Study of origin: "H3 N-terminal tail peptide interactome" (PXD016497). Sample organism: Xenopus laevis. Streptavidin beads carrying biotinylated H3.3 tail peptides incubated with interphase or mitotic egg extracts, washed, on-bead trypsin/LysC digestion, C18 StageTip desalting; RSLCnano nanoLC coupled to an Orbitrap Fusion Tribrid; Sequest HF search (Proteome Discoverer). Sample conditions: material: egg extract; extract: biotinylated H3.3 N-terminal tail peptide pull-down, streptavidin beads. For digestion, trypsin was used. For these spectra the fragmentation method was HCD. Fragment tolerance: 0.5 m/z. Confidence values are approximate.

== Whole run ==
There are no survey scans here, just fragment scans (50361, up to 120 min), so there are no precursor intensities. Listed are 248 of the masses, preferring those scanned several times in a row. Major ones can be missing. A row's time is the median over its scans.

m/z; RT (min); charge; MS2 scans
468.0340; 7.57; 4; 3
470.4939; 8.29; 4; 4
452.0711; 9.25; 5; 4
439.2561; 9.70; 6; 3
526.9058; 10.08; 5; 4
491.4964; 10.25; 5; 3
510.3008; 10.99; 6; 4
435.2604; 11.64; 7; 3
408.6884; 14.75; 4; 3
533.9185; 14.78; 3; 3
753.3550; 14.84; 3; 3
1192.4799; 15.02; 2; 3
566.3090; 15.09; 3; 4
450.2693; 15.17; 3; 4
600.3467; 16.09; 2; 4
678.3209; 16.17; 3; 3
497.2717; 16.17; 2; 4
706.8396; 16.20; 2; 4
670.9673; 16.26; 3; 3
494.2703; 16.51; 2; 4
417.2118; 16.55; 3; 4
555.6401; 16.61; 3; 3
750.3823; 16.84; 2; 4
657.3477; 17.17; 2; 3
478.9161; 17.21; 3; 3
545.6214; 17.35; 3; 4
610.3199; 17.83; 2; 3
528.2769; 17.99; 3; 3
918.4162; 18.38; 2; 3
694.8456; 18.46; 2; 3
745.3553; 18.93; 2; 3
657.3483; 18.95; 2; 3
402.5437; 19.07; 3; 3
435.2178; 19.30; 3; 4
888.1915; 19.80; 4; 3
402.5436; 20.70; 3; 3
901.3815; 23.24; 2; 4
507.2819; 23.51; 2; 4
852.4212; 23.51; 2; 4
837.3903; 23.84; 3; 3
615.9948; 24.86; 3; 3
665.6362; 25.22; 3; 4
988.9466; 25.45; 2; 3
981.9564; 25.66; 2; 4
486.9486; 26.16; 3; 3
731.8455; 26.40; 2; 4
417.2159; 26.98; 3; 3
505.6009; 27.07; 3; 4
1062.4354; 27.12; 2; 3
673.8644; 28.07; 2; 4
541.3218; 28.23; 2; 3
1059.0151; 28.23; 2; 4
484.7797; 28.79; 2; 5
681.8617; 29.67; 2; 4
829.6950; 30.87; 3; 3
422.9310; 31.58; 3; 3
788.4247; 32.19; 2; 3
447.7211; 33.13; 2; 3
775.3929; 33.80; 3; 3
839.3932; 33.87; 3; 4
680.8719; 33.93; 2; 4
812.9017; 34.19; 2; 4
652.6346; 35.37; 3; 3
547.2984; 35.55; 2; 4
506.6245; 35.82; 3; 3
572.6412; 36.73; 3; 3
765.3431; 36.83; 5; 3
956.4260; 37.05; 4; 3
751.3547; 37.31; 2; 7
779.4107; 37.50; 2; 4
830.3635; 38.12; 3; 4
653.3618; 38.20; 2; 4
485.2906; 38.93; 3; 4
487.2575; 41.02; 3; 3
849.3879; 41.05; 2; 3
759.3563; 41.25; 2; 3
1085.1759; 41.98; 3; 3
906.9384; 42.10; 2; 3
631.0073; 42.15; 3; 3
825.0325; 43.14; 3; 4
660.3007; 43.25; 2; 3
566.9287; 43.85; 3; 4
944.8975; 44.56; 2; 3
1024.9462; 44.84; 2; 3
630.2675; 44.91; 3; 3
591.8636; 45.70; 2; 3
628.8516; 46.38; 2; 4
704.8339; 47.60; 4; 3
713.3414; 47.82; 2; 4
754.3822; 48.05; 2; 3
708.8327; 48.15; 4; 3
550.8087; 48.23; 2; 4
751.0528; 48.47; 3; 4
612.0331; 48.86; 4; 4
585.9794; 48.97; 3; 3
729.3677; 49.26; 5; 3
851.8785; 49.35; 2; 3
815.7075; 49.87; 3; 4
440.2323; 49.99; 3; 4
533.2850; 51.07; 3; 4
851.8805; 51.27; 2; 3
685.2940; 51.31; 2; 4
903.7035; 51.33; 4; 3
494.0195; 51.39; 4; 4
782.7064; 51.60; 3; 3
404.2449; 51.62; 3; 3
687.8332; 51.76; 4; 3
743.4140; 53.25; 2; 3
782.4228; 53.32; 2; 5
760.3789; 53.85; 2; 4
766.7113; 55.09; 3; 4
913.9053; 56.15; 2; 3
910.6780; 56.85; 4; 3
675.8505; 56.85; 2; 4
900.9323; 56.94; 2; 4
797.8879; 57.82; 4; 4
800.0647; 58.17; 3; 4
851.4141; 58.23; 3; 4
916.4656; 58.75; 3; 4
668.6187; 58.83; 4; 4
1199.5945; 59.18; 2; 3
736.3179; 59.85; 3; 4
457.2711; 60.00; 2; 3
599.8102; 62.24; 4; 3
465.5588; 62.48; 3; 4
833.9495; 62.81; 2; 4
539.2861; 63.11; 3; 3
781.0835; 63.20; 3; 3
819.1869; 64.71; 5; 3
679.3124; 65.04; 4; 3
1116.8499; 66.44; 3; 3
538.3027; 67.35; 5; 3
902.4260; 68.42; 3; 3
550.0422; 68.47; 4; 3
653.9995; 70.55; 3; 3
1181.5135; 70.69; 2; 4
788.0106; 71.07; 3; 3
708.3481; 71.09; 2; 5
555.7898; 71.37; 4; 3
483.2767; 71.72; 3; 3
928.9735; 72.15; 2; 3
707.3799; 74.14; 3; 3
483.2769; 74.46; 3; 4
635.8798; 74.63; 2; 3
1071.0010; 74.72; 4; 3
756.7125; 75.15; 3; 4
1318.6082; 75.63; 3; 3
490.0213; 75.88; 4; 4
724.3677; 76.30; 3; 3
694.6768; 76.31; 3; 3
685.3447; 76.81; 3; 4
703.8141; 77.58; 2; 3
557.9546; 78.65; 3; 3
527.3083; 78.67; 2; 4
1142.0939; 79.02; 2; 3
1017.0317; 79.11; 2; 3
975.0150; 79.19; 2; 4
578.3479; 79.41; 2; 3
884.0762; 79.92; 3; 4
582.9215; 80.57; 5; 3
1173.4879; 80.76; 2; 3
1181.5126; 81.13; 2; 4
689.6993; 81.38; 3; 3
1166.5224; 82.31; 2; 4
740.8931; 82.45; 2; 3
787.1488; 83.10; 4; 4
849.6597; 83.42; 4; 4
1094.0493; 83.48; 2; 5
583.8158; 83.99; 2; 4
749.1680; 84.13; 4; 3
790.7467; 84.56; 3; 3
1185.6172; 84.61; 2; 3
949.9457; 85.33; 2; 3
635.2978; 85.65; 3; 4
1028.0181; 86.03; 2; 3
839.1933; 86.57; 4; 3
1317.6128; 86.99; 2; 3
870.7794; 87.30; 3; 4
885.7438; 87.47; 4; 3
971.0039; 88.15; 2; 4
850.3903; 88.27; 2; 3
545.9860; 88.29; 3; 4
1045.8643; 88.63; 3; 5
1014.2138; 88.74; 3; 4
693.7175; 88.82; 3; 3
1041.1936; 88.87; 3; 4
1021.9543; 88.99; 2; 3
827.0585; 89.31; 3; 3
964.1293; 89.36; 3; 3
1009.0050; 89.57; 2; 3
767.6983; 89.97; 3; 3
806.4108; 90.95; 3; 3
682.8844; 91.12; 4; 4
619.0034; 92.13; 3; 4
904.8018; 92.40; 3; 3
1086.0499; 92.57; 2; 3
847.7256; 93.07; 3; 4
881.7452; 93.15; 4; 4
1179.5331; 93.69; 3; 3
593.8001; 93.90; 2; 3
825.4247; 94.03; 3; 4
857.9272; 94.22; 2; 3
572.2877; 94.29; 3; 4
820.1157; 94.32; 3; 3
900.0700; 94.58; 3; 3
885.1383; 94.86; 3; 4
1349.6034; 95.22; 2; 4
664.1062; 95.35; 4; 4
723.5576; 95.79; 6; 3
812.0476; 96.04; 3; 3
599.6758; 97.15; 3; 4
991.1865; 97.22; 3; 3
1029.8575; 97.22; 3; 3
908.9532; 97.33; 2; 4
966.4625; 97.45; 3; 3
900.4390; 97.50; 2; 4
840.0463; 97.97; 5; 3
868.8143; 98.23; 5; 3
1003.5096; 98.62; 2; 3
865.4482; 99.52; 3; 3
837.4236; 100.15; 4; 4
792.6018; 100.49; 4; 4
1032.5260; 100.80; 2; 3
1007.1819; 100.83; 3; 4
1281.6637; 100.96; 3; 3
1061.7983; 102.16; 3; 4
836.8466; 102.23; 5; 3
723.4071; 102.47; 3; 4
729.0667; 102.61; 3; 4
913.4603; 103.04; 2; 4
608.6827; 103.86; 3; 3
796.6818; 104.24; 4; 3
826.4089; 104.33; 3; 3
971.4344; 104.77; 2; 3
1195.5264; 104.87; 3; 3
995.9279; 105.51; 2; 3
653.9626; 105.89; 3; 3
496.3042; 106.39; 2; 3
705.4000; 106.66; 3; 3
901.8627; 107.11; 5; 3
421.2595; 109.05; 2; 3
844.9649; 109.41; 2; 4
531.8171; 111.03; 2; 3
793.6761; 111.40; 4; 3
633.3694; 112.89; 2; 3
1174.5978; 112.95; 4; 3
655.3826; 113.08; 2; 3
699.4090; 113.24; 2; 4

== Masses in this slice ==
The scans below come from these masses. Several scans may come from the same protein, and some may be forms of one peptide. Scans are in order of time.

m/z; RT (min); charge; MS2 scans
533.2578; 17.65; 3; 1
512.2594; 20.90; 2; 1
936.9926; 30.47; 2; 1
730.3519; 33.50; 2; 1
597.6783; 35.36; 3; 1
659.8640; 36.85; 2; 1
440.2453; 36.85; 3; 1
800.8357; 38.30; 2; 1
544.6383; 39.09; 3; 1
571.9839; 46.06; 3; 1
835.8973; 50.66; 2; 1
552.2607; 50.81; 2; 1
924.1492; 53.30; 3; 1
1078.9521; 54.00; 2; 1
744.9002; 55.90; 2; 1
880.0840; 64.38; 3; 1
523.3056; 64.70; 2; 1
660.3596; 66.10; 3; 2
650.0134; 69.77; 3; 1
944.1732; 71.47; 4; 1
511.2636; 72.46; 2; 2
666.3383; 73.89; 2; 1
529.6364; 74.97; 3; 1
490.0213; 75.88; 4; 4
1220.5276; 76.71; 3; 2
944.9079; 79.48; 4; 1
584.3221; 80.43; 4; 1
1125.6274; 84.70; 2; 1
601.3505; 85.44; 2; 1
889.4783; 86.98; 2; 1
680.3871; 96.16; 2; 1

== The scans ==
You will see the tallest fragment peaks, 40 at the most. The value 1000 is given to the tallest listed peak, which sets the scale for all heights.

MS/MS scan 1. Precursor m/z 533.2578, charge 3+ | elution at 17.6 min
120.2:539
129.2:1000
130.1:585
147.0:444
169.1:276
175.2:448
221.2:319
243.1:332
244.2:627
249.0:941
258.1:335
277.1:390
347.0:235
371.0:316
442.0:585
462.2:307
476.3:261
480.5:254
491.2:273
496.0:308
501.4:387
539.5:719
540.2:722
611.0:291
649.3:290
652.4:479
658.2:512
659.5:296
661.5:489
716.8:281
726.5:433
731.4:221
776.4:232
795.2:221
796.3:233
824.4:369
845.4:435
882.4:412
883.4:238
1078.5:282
Matched peaks:
y1 +R	175.2
y6	658.2
y7 +H	795.2
y8 +S	882.4
y8(2+)	442.0
y9(2+) +V	491.2
y10 +P	1078.5
y10(2+)	540.2
y12(2+) +NE	661.5
b2 +FE	277.1
y13-H2O(2+)	716.8
a2	249.0
F immonium	120.2
y8 isotope	883.4
Possible peptides:
#1 FENEPVSHSEPAVR	99%
From: Septin 11 S homeolog isoform X1 (septin11.S, A0A8J1LQ52)

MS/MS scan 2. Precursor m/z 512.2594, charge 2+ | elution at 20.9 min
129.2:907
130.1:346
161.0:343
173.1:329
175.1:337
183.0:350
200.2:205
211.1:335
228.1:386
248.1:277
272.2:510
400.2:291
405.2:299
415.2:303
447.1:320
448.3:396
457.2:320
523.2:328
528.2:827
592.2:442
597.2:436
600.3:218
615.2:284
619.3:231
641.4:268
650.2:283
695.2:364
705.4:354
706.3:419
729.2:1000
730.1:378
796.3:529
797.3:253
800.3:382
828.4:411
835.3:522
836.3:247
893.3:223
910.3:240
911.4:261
Matched peaks:
y2 +TK	248.1
y4 +FQ	523.2
y6 +GD	695.2
y7 +T	796.3
y8 +N	910.3
b2 +LN	228.1
y8-NH3	893.3
a2	200.2
y7 isotope	797.3
Possible peptides:
#1 LNTGDFQTK	95%
From: LOC495075 protein (akt1s1.L, Q5XH35)

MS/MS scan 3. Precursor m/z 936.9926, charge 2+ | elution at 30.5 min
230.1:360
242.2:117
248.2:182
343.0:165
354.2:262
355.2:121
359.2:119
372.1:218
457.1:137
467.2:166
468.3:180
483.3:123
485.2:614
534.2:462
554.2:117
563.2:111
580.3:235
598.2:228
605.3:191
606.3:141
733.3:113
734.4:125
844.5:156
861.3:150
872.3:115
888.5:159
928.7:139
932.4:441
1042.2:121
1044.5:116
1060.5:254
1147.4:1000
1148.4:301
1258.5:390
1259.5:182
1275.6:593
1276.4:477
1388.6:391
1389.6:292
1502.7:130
Matched peaks:
y2 +TK	248.2
y5 +GTQ	534.2
y6 +A	605.3
y7 +Q	733.3
y8 +Q	861.3
y9 +A	932.4
y10 +Q	1060.5
y11 +S	1147.4
y12 +Q	1275.6
y13 +L	1388.6
b4	372.1
b5 +L	485.2
b6 +L	598.2
y2-H2O	230.1
y3-NH3	359.2
y12-NH3	1258.5
b4-H2O	354.2
b5-H2O	467.2
b5-NH3	468.3
b6-H2O	580.3
a5	457.1
precursor-NH3(2+)	928.7
y11 isotope	1148.4
y12-NH3 isotope	1259.5
y12 isotope	1276.4
y13 isotope	1389.6
Possible peptides:
#1 AATQLLQSQAQQAGTQTK	99%
From: Septin 11 S homeolog isoform X1 (septin11.S, A0A8J1LQ52)

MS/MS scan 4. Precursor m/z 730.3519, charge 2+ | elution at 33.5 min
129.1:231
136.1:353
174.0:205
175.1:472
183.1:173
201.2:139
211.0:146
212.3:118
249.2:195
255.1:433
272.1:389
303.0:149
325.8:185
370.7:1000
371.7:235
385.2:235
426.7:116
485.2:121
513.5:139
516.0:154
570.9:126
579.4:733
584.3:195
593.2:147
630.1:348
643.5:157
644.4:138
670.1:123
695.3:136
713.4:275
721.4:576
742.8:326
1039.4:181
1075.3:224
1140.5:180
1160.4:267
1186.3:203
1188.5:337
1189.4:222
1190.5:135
Matched peaks:
y1 +R	175.1
y2 +P	272.1
y3 +L	385.2
y5 +AQ	584.3
y6(2+) +R	370.7
y8(2+) +ND	485.2
y10(2+) +TS	579.4
b1 +(ac)-M	174.0
b2 +E	303.0
b9	1075.3
b10 +L	1188.5
y2-NH3	255.1
y9-NH3	1039.4
y10-NH3	1140.5
a10	1160.4
precursor-H2O(2+)	721.4
b10 isotope	1189.4
Possible peptides:
#1 (ac)-METSNDRAQLPR	99%
From: Leucyl-cystinyl aminopeptidase (XELAEV_18008052mg, A0A974I5A4)

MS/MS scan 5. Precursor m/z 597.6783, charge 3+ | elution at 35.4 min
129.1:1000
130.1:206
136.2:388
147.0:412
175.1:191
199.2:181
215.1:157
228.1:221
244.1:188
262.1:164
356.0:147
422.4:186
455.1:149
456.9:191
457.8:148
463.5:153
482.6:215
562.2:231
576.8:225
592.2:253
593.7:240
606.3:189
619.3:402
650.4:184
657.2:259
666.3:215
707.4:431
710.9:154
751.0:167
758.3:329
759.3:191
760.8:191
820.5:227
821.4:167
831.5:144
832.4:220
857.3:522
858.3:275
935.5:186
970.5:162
Matched peaks:
y1 +K	147.0
y2 +P	244.1
y5 +AYK	606.3
y6 +T	707.4
y7 +I	820.5
y12(3+)	455.1
y14(2+) +TG	760.8
b4(2+)	215.1
b6 +ND	657.2
b7 +T	758.3
b8 +V	857.3
b9 +L	970.5
b12-H2O(2+)	619.3
a1 or y1-H2O	129.1
b7 isotope	759.3
b8 isotope	858.3
Possible peptides:
#1 RLTGNDTVLITAYKPK as its M+1 isotope	99%
From: LOC495075 protein (akt1s1.L, Q5XH35)

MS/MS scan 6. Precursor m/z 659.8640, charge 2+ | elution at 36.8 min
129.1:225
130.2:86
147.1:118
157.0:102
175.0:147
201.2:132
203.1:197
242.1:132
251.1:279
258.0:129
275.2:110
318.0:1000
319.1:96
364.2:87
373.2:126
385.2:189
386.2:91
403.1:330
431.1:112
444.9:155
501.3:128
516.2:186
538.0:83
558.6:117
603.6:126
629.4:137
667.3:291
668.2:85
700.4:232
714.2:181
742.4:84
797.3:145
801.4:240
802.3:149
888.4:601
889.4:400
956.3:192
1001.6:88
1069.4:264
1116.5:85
Matched peaks:
y1 +K	147.1
y2 +Q	275.2
y3 +K	403.1
y4 +L	516.2
y5 +I	629.4
y6 +A	700.4
y7 +T	801.4
y8 +S	888.4
y8(2+)	444.9
y9 +L	1001.6
y9(2+)	501.3
y10 +D	1116.5
b2 +SD	203.1
b3 +D	318.0
b4 +L	431.1
y2-NH3	258.0
y3-H2O	385.2
a2	175.0
y7 isotope	802.3
y8 isotope	889.4
Possible peptides:
#1 SDDLSTAILKQK	99%
From: Transitional endoplasmic reticulum ATPase (vcp, P23787)

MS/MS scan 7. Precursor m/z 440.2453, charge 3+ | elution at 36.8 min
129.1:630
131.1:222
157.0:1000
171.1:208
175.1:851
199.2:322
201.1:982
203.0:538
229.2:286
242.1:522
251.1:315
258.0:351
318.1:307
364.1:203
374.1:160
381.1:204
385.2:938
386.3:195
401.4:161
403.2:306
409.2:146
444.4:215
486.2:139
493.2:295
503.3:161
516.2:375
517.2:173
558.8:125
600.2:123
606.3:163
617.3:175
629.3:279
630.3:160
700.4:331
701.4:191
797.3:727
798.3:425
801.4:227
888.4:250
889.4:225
The same neutral mass as scan 6, at another charge and at about the same time. The peaks in common include scan 6's b2, b3, y3, y4, y5, y6, y7 and y8.
Matched peaks:
y3 +KQK	403.2
y4 +L	516.2
y5 +I	629.3
y6 +A	700.4
y7 +T	801.4
y7(2+)	401.4
y8 +S	888.4
y10(2+) +DL	558.8
b2 +SD	203.0
b3 +D	318.1
y1-H2O	129.1
y3-H2O	385.2
a2	175.1
y3-H2O isotope	386.3
y4 isotope	517.2
y6 isotope	701.4
Possible peptides:
#1 SDDLSTAILKQK	99%
From: Transitional endoplasmic reticulum ATPase (vcp, P23787)

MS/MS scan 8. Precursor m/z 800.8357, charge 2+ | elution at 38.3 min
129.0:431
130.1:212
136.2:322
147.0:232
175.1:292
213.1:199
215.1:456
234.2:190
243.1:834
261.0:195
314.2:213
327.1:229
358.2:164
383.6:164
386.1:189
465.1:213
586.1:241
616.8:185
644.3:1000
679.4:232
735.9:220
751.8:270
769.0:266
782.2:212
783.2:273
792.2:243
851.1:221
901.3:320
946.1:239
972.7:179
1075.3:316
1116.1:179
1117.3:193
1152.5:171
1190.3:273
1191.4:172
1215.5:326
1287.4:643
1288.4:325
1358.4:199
Matched peaks:
y1 +K	147.0
y2 +N	261.0
y8	1075.3
y9 +D	1190.3
y10 +P	1287.4
y10(2+)	644.3
y11 +A	1358.4
b2 +LE	243.1
b3 +A	314.2
y1-H2O	129.0
a2	215.1
Y immonium	136.2
y9 isotope	1191.4
y10 isotope	1288.4
Possible peptides:
#1 LEAPDEEDYDYNK	99%
From: LOC495075 protein (akt1s1.L, Q5XH35)

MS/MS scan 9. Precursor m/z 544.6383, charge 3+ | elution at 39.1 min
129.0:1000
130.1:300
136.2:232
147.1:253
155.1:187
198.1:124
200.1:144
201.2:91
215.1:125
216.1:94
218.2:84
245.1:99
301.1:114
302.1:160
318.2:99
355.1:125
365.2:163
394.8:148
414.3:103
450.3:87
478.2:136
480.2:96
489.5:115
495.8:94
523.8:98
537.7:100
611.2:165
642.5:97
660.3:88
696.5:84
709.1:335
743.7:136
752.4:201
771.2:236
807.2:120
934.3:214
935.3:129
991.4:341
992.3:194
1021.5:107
Matched peaks:
y1 +K	147.1
y2 +A	218.2
y4 +FL	478.2
y7 +DVD	807.2
y9 +DV	1021.5
y12(2+) +VAK	660.3
y13(2+) +P	709.1
y14(2+) +S	752.4
b6	611.2
y1-H2O	129.0
y2-H2O	200.1
b2-H2O	198.1
b14(2+) or y14-H2O(2+)	743.7
Possible peptides:
#1 KSPVAKDVDVDFLAK	99%
From: Transitional endoplasmic reticulum ATPase (vcp, P23787)

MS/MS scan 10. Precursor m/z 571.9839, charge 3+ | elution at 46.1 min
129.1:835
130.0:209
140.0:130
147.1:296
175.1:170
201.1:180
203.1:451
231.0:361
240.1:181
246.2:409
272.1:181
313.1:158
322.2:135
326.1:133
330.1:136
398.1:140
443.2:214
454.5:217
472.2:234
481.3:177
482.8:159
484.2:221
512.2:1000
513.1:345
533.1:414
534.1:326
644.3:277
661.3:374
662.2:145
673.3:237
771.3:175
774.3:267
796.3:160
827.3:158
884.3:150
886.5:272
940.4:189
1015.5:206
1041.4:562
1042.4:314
Matched peaks:
y1 +K	147.1
y2 +V	246.2
y5 +SAE	533.1
y6 +Q	661.3
y7 +L	774.3
y10 +PGL	1041.4
b2 +TE	231.0
b6	673.3
b8 +PG	827.3
b9 +L	940.4
y1-H2O	129.1
y6-NH3	644.3
y10-H2O(2+)	512.2
a2	203.1
y6 isotope	662.2
y10 isotope	1042.4
Possible peptides:
#1 TESNKIPGLLQSAEVK	99%
From: Uncharacterized protein LOC100158394 isoform X1 (gatad2a.S, A0A8J0U284)

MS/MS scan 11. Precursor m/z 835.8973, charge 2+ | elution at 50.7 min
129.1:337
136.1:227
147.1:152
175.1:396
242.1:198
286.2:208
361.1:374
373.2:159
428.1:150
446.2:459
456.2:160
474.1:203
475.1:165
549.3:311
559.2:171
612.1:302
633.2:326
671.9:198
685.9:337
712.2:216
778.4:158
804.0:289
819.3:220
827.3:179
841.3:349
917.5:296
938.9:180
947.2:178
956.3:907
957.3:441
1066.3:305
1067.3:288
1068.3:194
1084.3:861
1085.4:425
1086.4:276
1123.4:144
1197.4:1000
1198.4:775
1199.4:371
Matched peaks:
y1 +R	175.1
y5	549.3
y6 +Y	712.2
y7 +E	841.3
y8 +D	956.3
y9 +Q	1084.3
y10 +L	1197.4
b5	474.1
b3-H2O	286.2
b5-H2O	456.2
a5	446.2
a6	559.2
y3 or b4	361.1
Y immonium	136.1
y8 isotope	957.3
y9 isotope	1085.4
y10 isotope	1198.4
Possible peptides:
#1 TSDGLLQDEYSTSVR	99%
From: Leucyl-cystinyl aminopeptidase (XELAEV_18008052mg, A0A974I5A4)

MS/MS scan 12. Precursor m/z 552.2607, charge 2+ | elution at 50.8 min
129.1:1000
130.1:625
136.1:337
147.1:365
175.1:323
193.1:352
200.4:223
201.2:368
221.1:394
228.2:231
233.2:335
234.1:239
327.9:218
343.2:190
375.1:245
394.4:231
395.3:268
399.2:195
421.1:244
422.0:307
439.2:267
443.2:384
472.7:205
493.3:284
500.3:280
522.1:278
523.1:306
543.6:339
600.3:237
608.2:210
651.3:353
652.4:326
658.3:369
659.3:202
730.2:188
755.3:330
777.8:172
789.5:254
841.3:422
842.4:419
Matched peaks:
y1 +R	175.1
y6	608.2
b2 +EA	201.2
b4 +TP	399.2
b8	755.3
precursor-H2O(2+)	543.6
Possible peptides:
#1 EATPPVGCSSR	98%
From: Pecanex-like protein (pcnx1.S, A0A8J1LNR2)

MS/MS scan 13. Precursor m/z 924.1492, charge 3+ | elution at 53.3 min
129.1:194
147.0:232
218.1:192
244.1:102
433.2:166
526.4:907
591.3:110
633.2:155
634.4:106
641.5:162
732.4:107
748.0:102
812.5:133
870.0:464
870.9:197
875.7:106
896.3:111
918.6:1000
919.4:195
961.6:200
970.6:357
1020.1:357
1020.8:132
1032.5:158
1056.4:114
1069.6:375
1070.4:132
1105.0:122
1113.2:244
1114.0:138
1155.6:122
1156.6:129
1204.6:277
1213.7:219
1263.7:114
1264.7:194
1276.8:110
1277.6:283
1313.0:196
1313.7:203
Matched peaks:
y1 +K	147.0
y2 +A	218.1
y4 +SQ	433.2
y6 +SL	633.2
y7 +V	732.4
y10 +NSV	1032.5
b2 +SR	244.1
b9(2+)	526.4
b10(2+) +E	591.3
b13(2+) +SIN	748.0
b14(2+) +E	812.5
b15(2+) +D	870.0
b17(2+) +NS	970.6
b18(2+) +V	1020.1
b19(2+) +V	1069.6
b20(2+) +S	1113.2
b23(2+) +LSQ	1277.6
b24(2+) +A	1313.0
b24(3+)	875.7
y1-H2O	129.1
b17-H2O(2+)	961.6
b22-NH3(2+) or b22-H2O(2+)	1204.6
Possible peptides:
#1 SRPNRLIVDESINEDNSVVSLSQAK	99%
From: a variant or close relative of Transitional endoplasmic reticulum ATPase (vcp, P23787)

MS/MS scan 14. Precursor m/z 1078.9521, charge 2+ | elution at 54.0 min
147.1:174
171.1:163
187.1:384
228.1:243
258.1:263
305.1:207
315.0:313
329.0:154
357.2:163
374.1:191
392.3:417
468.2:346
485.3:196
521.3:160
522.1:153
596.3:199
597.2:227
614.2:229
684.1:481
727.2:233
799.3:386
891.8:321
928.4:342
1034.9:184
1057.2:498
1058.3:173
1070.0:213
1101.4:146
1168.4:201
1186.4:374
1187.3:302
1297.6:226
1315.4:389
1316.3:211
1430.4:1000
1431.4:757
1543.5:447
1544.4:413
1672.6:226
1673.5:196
Matched peaks:
y1 +K	147.1
y3 +SA	305.1
y4 +S	392.3
y5 +E	521.3
y6 +Y	684.1
y7 +D	799.3
y8 +E	928.4
y9 +E	1057.2
y10 +E	1186.4
y11 +E	1315.4
y12 +D	1430.4
y13 +L	1543.5
y14 +E	1672.6
b2 +GL	171.1
b3 +G	228.1
b4 +E	357.2
b5 +Q	485.3
b6 +E	614.2
b7 +L	727.2
y4-H2O	374.1
y10-H2O	1168.4
y15-H2O(2+)	891.8
b5-NH3	468.2
b6-H2O	596.3
b6-NH3	597.2
a4	329.0
precursor-H2O(2+)	1070.0
y9 isotope	1058.3
y10 isotope	1187.3
y11 isotope	1316.3
y12 isotope	1431.4
y13 isotope	1544.4
y14 isotope	1673.5
Possible peptides:
#1 GLGEQELDEEEEDYESSAK	99%
From: Leucyl-cystinyl aminopeptidase (XELAEV_18008052mg, A0A974I5A4)

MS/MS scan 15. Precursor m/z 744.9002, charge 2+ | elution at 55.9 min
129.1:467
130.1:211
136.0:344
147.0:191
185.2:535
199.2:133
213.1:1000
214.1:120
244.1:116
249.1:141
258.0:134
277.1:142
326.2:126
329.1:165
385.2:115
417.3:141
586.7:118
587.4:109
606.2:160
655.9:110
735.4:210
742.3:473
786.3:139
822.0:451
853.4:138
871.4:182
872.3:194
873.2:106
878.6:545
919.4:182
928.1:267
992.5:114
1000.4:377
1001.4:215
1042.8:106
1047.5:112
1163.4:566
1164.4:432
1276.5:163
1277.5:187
Matched peaks:
y1 +K	147.0
y6	742.3
y7 +E	871.4
y8 +E	1000.4
y9 +Y	1163.4
y10 +I	1276.5
b2 +VL	213.1
b3 +I	326.2
y2-NH3	258.0
y3-H2O	385.2
y7-H2O	853.4
a2	185.2
y1-H2O or y2-H2O(2+)	129.1
Y immonium	136.0
y8 isotope	1001.4
y9 isotope	1164.4
Possible peptides:
#1 VLIYEEPELQQK	99%
From: Peptide-N(4)-(N-acetyl-beta-glucosaminyl)asparagine amidase (XELAEV_18031057mg, A0A974HFE3)

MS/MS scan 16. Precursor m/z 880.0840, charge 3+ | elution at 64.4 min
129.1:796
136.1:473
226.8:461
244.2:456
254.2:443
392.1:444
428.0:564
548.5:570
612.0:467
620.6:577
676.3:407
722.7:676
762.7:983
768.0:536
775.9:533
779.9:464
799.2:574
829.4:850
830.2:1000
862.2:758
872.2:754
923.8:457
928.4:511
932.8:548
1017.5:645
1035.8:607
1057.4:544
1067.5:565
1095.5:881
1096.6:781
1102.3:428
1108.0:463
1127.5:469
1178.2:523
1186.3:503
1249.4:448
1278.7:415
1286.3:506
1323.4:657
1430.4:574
Compared with scan 14, the neutral mass is about 481.34 Da heavier. Recurring here: that scan's y4, y7, y8, y9, y10 and y12. Shifted by that mass: that scan's b6 to 1095.5 (b10 here).
Matched peaks:
y4	392.1
y7 +DYE	799.2
y8 +E	928.4
y9 +E	1057.4
y10 +E	1186.3
y12 +DE	1430.4
b10	1095.5
b10(2+)	548.5
y1-H2O	129.1
Y immonium	136.1
Possible peptides:
#1 LLVRGLGEQELDEEEEDYESSAK	90%
From: Leucyl-cystinyl aminopeptidase (XELAEV_18008052mg, A0A974I5A4)

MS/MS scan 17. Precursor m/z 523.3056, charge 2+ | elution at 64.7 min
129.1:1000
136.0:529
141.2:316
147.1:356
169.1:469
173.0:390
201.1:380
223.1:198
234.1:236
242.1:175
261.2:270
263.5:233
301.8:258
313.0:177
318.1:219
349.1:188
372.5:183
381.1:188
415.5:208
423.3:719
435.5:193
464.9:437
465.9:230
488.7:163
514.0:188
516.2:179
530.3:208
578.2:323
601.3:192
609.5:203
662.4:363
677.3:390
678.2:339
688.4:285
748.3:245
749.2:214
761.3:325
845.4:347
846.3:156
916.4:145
Matched peaks:
y1 +K	147.1
y3 +GG	261.2
y4 +G	318.1
y5 +F	464.9
y6 +L	578.2
y7 +V	677.3
y8 +A	748.3
y9 +P	845.4
y9(2+)	423.3
b2 +LS	201.1
y1-H2O	129.1
a2	173.0
y9 isotope	846.3
Possible peptides:
#1 LSPAVLFGGGK	99%
From: Nibrin (nbn.L, Q6XV80)

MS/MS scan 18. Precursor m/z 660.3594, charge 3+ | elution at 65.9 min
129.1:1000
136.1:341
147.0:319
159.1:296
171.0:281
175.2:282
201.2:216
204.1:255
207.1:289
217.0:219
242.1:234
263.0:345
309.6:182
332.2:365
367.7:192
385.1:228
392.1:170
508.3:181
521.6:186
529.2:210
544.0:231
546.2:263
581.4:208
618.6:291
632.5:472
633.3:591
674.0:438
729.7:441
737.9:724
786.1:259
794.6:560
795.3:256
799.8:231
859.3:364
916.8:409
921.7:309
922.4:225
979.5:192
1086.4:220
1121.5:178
Matched peaks:
y1 +K	147.0
y2 +G	204.1
y3 +K	332.2
y10(2+)	544.0
y12(2+) +LF	674.0
y13(2+) +Q	737.9
y14(2+) +L	794.6
y15(2+) +E	859.3
b2 +M(ox)D	263.0
b3 +E	392.1
b5 +LQ	633.3
y1-H2O	129.1
y16(2+) or b16(2+)	916.8
Possible peptides:
#1 M(ox)DELQLFRGDTVLLKGK	99%
From: Transitional endoplasmic reticulum ATPase (vcp, P23787)

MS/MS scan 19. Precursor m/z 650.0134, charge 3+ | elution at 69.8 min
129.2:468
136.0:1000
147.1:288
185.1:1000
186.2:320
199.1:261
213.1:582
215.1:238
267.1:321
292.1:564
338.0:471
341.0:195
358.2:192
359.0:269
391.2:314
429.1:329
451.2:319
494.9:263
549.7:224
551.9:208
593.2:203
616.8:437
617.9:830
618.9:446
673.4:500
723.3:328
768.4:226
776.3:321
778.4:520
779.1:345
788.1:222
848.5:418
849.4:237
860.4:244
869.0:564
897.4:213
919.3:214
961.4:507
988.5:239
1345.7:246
Matched peaks:
y7	860.4
y9 +AG	988.5
y9(2+)	494.9
y11(2+) +ED	616.8
y12 +I	1345.7
y12(2+)	673.4
y13(2+) +V	723.3
b2 +LV	213.1
b6(2+)	359.0
b3-H2O	358.2
a2	185.1
b11-H2O(2+) or b11-NH3(2+)	593.2
Y immonium	136.0
Possible peptides:
#1 LVYQVIEDAGNKGIWSR	99%
From: DNA-directed RNA polymerase III subunit RPC6 (polr3f.L, A0A1L8G7I5)

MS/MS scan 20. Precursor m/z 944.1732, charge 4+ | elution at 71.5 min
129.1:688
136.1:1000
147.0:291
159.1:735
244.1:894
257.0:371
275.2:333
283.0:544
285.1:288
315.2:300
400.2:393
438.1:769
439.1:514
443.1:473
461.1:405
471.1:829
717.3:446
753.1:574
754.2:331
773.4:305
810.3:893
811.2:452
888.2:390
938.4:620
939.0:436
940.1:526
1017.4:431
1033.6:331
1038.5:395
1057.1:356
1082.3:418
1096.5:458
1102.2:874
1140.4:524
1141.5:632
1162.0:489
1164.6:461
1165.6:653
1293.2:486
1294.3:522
Matched peaks: nothing assigned
Possible peptides: not identified

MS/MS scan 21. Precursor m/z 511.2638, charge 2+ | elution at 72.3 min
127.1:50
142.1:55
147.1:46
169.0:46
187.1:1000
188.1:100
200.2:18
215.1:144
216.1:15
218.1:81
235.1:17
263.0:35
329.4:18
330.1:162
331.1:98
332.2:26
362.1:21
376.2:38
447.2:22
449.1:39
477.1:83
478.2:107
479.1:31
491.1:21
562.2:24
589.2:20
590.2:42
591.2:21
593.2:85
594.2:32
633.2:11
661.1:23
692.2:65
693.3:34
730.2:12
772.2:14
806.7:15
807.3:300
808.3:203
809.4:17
Relative to scan 9, the neutral mass is about 610.38 Da lighter. Recurring here: scan 9's y1, y2, y4 and y7.
Matched peaks:
y1 +K	147.1
y2 +A	218.1
y3 +L	331.1
y4 +F	478.2
y5 +D	593.2
y6 +V	692.2
y7 +D	807.3
b2 +DV	215.1
b3 +D	330.1
a2	187.1
y4 isotope	479.1
y5 isotope	594.2
y6 isotope	693.3
Possible peptides:
#1 DVDVDFLAK	99%
From: Transitional endoplasmic reticulum ATPase (vcp, P23787)

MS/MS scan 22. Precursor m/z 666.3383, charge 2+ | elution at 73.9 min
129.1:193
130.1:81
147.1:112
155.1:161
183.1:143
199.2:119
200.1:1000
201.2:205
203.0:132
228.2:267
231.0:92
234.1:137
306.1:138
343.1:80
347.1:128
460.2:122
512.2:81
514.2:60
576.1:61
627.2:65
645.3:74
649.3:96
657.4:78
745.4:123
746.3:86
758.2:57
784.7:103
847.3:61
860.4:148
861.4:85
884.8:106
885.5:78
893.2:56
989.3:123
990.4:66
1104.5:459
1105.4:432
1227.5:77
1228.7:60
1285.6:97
Matched peaks:
y1 +K	147.1
y2 +S	234.1
y3 +L	347.1
y4 +L	460.2
y7 +GLD	745.4
y8 +D	860.4
y9 +E	989.3
y10 +D	1104.5
b2 +NI	228.2
b3 +D	343.1
y1-H2O	129.1
b6-NH3	627.2
a2	200.1
precursor-H2O(2+)	657.4
y8 isotope	861.4
y9 isotope	990.4
Possible peptides:
#1 NIDEDGLDLLSK	99%
From: Cyclin-dependent kinase 1-B (cdk1-b, P24033)

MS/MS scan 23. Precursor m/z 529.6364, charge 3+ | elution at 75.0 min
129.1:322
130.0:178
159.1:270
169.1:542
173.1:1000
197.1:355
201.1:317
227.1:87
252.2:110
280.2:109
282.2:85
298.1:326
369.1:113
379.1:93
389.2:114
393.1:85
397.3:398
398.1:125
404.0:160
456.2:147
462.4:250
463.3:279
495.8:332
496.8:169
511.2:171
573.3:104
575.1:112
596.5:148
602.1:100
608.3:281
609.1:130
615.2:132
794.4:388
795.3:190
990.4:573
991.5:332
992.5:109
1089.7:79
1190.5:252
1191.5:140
Matched peaks:
y5	608.3
y6 +W	794.4
y8 +PV	990.4
y8(2+)	495.8
y9 +V	1089.7
y10 +T	1190.5
b2 +SL	201.1
b3 +P	298.1
y1-H2O	129.1
b3-H2O	280.2
a2	173.1
b8(2+) or b4	397.3
W immonium	159.1
y5 isotope	609.1
y6 isotope	795.3
y8 isotope	991.5
y10 isotope	1191.5
Possible peptides:
#1 SLPVTVPVWGFKEK	99%
From: LOC495075 protein (akt1s1.L, Q5XH35)

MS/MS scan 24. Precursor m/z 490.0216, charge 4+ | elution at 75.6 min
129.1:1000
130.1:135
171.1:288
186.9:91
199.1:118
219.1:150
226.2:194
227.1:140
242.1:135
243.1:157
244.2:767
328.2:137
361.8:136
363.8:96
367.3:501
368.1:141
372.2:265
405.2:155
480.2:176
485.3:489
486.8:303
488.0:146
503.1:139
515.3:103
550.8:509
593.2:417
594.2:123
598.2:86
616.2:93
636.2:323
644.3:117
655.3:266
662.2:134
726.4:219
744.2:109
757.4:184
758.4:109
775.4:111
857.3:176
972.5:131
Matched peaks:
y6	744.2
y8 +DL	972.5
y8(2+)	486.8
y1-H2O	129.1
y2-H2O	242.1
y2-NH3	243.1
y9(2+) or b10(2+)	550.8
b7-NH3 or y6-H2O	726.4
b8 or y7	857.3
Possible peptides:
#1 LPFNGITNQDLIEEIIK	90%
From: Protein kinase domain-containing protein (XELAEV_18043871mg, A0A974H3A0)

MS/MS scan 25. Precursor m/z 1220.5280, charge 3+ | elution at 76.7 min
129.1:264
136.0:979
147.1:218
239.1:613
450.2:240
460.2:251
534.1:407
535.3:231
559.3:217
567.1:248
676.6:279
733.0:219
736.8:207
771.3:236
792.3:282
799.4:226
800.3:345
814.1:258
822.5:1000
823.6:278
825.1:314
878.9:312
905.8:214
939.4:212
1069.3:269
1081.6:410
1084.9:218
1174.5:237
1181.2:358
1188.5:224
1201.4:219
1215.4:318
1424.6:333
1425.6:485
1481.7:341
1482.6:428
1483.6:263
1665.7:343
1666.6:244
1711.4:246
Matched peaks:
y2 +YG	239.1
y15(2+)	800.3
b7	799.4
b11	1081.6
b15	1424.6
b16 +G	1481.7
b18 +PS	1665.7
b33(2+)	1482.6
b37(2+)	1711.4
a9	939.4
Y immonium	136.0
b18 isotope	1666.6
Possible peptides:
#1 GFGSFRFPAGGQSGAGPSPGAGGGSGGGHFTEEDDDLYG	60%
From: Transitional endoplasmic reticulum ATPase (vcp, P23787), if the peptide is right

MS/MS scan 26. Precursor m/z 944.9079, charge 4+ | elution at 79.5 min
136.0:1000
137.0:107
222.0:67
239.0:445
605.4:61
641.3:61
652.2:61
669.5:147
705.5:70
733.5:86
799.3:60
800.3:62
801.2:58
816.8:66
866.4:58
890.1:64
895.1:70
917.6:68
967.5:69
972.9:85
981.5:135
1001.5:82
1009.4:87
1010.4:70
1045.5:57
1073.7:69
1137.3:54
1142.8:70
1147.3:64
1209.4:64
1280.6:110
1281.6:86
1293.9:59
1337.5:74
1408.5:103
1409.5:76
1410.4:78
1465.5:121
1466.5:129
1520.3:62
Matched peaks:
y2 +YG	239.0
b6	652.2
b7 +F	799.3
b9 +PA	967.5
b12 +GGQ	1209.4
b12(2+)	605.4
b14 +AG	1337.5
b14(2+)	669.5
b15 +A	1408.5
b16 +G	1465.5
b16(2+)	733.5
b22(2+)	981.5
y23-H2O(2+)	1147.3
b22-H2O(2+)	972.9
b23-H2O(2+)	1001.5
b13 or b29(2+)	1280.6
Y immonium	136.0
b15 isotope	1409.5
b16 isotope	1466.5
Possible peptides:
#1 GFGSFRFPAGGQAGAGPSQGAGGGSDGSHFTEEEDDLYG	90%
From: a variant or close relative of Transitional endoplasmic reticulum ATPase (vcp, P23787)

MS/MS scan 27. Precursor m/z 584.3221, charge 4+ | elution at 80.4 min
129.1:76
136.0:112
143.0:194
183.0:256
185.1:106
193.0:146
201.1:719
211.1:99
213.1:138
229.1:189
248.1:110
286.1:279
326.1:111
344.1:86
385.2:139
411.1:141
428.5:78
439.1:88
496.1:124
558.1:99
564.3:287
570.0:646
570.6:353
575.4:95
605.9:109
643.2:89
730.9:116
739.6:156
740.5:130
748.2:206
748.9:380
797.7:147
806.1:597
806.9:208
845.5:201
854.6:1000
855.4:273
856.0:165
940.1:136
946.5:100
Matched peaks:
y2 +TK	248.1
y3 +H	385.2
y6 +LQI	739.6
y13(2+)	748.9
y14(2+) +D	806.1
y15(2+) +P	854.6
y15(3+)	570.0
b2 +EV	229.1
b3 +D	344.1
y1-H2O	129.1
b2-H2O	211.1
b3-H2O	326.1
a2	201.1
Possible peptides:
#1 EVDIGIPDSTGRLEILQIHTK	90%
From: Transitional endoplasmic reticulum ATPase (vcp, P23787)

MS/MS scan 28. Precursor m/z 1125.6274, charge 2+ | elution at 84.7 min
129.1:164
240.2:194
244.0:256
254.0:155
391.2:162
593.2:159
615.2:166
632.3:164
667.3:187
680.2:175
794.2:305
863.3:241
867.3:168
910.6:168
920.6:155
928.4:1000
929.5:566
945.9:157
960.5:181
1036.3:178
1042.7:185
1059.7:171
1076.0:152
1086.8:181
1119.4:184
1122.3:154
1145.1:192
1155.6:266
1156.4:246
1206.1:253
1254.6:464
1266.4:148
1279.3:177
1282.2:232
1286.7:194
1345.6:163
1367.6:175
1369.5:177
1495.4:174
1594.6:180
Matched peaks:
y6	632.3
y9 +PQA	928.4
y11 +NI	1155.6
y12 +V	1254.6
y13 +L	1367.6
y21(2+)	1076.0
y1-H2O	129.1
y6-NH3	615.2
y9 isotope	929.5
y11 isotope	1156.4
Possible peptides:
#1 VANVGNTNLLVNIPQASPTSLK	90%
From: Uncharacterized protein LOC100158394 isoform X1 (gatad2a.S, A0A8J0U284)

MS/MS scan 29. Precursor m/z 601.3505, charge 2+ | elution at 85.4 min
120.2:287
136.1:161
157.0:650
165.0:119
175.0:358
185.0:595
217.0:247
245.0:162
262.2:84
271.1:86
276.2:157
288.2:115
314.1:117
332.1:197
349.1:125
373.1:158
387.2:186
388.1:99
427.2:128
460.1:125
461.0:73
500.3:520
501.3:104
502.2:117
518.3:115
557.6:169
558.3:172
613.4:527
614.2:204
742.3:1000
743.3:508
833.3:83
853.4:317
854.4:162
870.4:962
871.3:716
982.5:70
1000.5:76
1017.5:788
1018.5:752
Matched peaks:
y1 +R	175.0
y2 +L	288.2
y3 +V	387.2
y4 +L	500.3
y5 +I	613.4
y6 +E	742.3
y7 +Q	870.4
y8 +F	1017.5
b2 +SP	185.0
b3 +F	332.1
b4 +Q	460.1
y2-NH3	271.1
y7-NH3	853.4
y8-NH3	1000.5
b3-H2O	314.1
a2	157.0
y4 isotope	501.3
y5 isotope	614.2
y6 isotope	743.3
y7-NH3 isotope	854.4
Possible peptides:
#1 SPFQEILVLR	99%
From: Spermidine synthase (srm.L, Q6NRP7)

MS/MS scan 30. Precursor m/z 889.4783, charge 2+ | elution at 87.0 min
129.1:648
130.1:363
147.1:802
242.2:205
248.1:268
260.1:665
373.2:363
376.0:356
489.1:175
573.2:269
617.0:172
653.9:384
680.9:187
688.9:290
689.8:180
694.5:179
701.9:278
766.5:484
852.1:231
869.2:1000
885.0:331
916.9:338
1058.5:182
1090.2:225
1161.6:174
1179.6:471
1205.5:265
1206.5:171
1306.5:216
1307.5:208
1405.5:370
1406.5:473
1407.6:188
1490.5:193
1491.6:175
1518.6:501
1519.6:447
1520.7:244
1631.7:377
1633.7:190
Matched peaks:
y1 +K	147.1
y2 +L	260.1
y3 +L	373.2
y5 +TV	573.2
y10	1161.6
y12(2+) +LQ	701.9
y13(2+) +E	766.5
b3 +MDE	376.0
b4 +L	489.1
b5 +Q	617.0
b10	1205.5
b11 +T	1306.5
b11(2+)	653.9
b12 +V	1405.5
b13 +L	1518.6
b14 +L	1631.7
y1-H2O	129.1
y2-H2O	242.2
b10 isotope	1206.5
b11 isotope	1307.5
b13 isotope	1519.6
Possible peptides:
#1 MDELQLFRGDTVLLK	99%
From: Transitional endoplasmic reticulum ATPase (vcp, P23787)

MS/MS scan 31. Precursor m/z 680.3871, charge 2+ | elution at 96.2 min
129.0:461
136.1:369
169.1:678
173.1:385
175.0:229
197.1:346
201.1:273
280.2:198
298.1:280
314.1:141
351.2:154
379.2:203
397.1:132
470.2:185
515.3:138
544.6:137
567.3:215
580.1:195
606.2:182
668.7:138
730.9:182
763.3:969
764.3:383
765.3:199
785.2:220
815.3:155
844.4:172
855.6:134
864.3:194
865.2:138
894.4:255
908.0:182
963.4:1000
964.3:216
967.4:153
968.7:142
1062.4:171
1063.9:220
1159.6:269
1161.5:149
Matched peaks:
y4	567.3
y6 +PV	763.3
y8 +TV	963.4
y10 +PV	1159.6
b2 +SL	201.1
b3 +P	298.1
b4 +V	397.1
y1-H2O	129.0
y7-H2O	844.4
b3-H2O	280.2
b4-H2O	379.2
a2	173.1
a5	470.2
y6 isotope	764.3
y8 isotope	964.3
Possible peptides:
#1 SLPVTVPVWSFK	90%
From: a variant or close relative of LOC495075 protein (akt1s1.L, Q5XH35)

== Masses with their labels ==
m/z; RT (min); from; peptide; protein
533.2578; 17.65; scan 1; FENEPVSHSEPAVR; septin11.S
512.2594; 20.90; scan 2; LNTGDFQTK; akt1s1.L
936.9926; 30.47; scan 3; AATQLLQSQAQQAGTQTK; septin11.S
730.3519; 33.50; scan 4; (ac)-METSNDRAQLPR; Leucyl-cystinyl aminopeptidase (A0A974I5A4)
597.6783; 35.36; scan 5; RLTGNDTVLITAYKPK as its M+1 isotope; akt1s1.L
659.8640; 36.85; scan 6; SDDLSTAILKQK; vcp
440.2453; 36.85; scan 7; SDDLSTAILKQK; vcp
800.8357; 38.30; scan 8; LEAPDEEDYDYNK; akt1s1.L
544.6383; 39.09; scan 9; KSPVAKDVDVDFLAK; vcp
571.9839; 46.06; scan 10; TESNKIPGLLQSAEVK; gatad2a.S
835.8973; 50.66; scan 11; TSDGLLQDEYSTSVR; Leucyl-cystinyl aminopeptidase (A0A974I5A4)
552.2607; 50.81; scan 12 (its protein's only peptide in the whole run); EATPPVGCSSR; pcnx1.S (rests on one peptide)
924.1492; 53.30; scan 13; SRPNRLIVDESINEDNSVVSLSQAK; a variant or close relative of vcp
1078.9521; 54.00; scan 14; GLGEQELDEEEEDYESSAK; Leucyl-cystinyl aminopeptidase (A0A974I5A4)
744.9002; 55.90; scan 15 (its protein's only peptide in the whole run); VLIYEEPELQQK; Peptide-N(4)-(N-acetyl-beta-glucosaminyl)asparagine amidase (A0A974HFE3) (rests on one peptide)
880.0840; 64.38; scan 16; LLVRGLGEQELDEEEEDYESSAK; Leucyl-cystinyl aminopeptidase (A0A974I5A4)
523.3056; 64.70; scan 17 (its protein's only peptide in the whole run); LSPAVLFGGGK; nbn.L (rests on one peptide)
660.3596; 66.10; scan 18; M(ox)DELQLFRGDTVLLKGK; vcp
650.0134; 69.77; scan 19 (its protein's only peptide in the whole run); LVYQVIEDAGNKGIWSR; polr3f.L (rests on one peptide)
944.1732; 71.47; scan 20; unlabelled; -
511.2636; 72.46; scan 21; DVDVDFLAK; vcp
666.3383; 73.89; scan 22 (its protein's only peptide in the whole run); NIDEDGLDLLSK; cdk1-b (rests on one peptide)
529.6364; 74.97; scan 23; SLPVTVPVWGFKEK; akt1s1.L
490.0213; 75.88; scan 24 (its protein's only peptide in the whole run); LPFNGITNQDLIEEIIK; Protein kinase domain-containing protein (A0A974H3A0) (rests on one peptide)
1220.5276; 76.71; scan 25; GFGSFRFPAGGQSGAGPSPGAGGGSGGGHFTEEDDDLYG (uncertain); vcp, if the peptide is right
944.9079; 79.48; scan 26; GFGSFRFPAGGQAGAGPSQGAGGGSDGSHFTEEEDDLYG; a variant or close relative of vcp
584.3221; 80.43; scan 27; EVDIGIPDSTGRLEILQIHTK; vcp
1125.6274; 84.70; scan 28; VANVGNTNLLVNIPQASPTSLK; gatad2a.S
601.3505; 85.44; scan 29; SPFQEILVLR; srm.L
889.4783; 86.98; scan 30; MDELQLFRGDTVLLK; vcp
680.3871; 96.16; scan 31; SLPVTVPVWSFK; a variant or close relative of akt1s1.L

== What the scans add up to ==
- Scans 1 and 3: 2 peptides of Septin 11 S homeolog isoform X1 (septin11.S, A0A8J1LQ52). These scans cover residues 68-81 and 402-419 of its 484 residues.
- Scans 2, 5, 8, 23 and 31: 5 peptides of LOC495075 protein (akt1s1.L, Q5XH35) or of its close relatives.
- Scans 4, 11, 14 and 16: 4 peptides of Leucyl-cystinyl aminopeptidase (XELAEV_18008052mg, A0A974I5A4). These scans cover residues 1-12, 52-74 and 337-351 of its 1024 residues.
- Scans 6, 7, 9, 13, 18, 21, 26, 27 and 30: 8 peptides of Transitional endoplasmic reticulum ATPase (vcp, P23787) or of its close relatives. Scan 25 may belong here too.
- Scans 10 and 28: 2 peptides of Uncharacterized protein LOC100158394 isoform X1 (gatad2a.S, A0A8J0U284). These scans cover residues 93-108 and 306-327 of its 617 residues.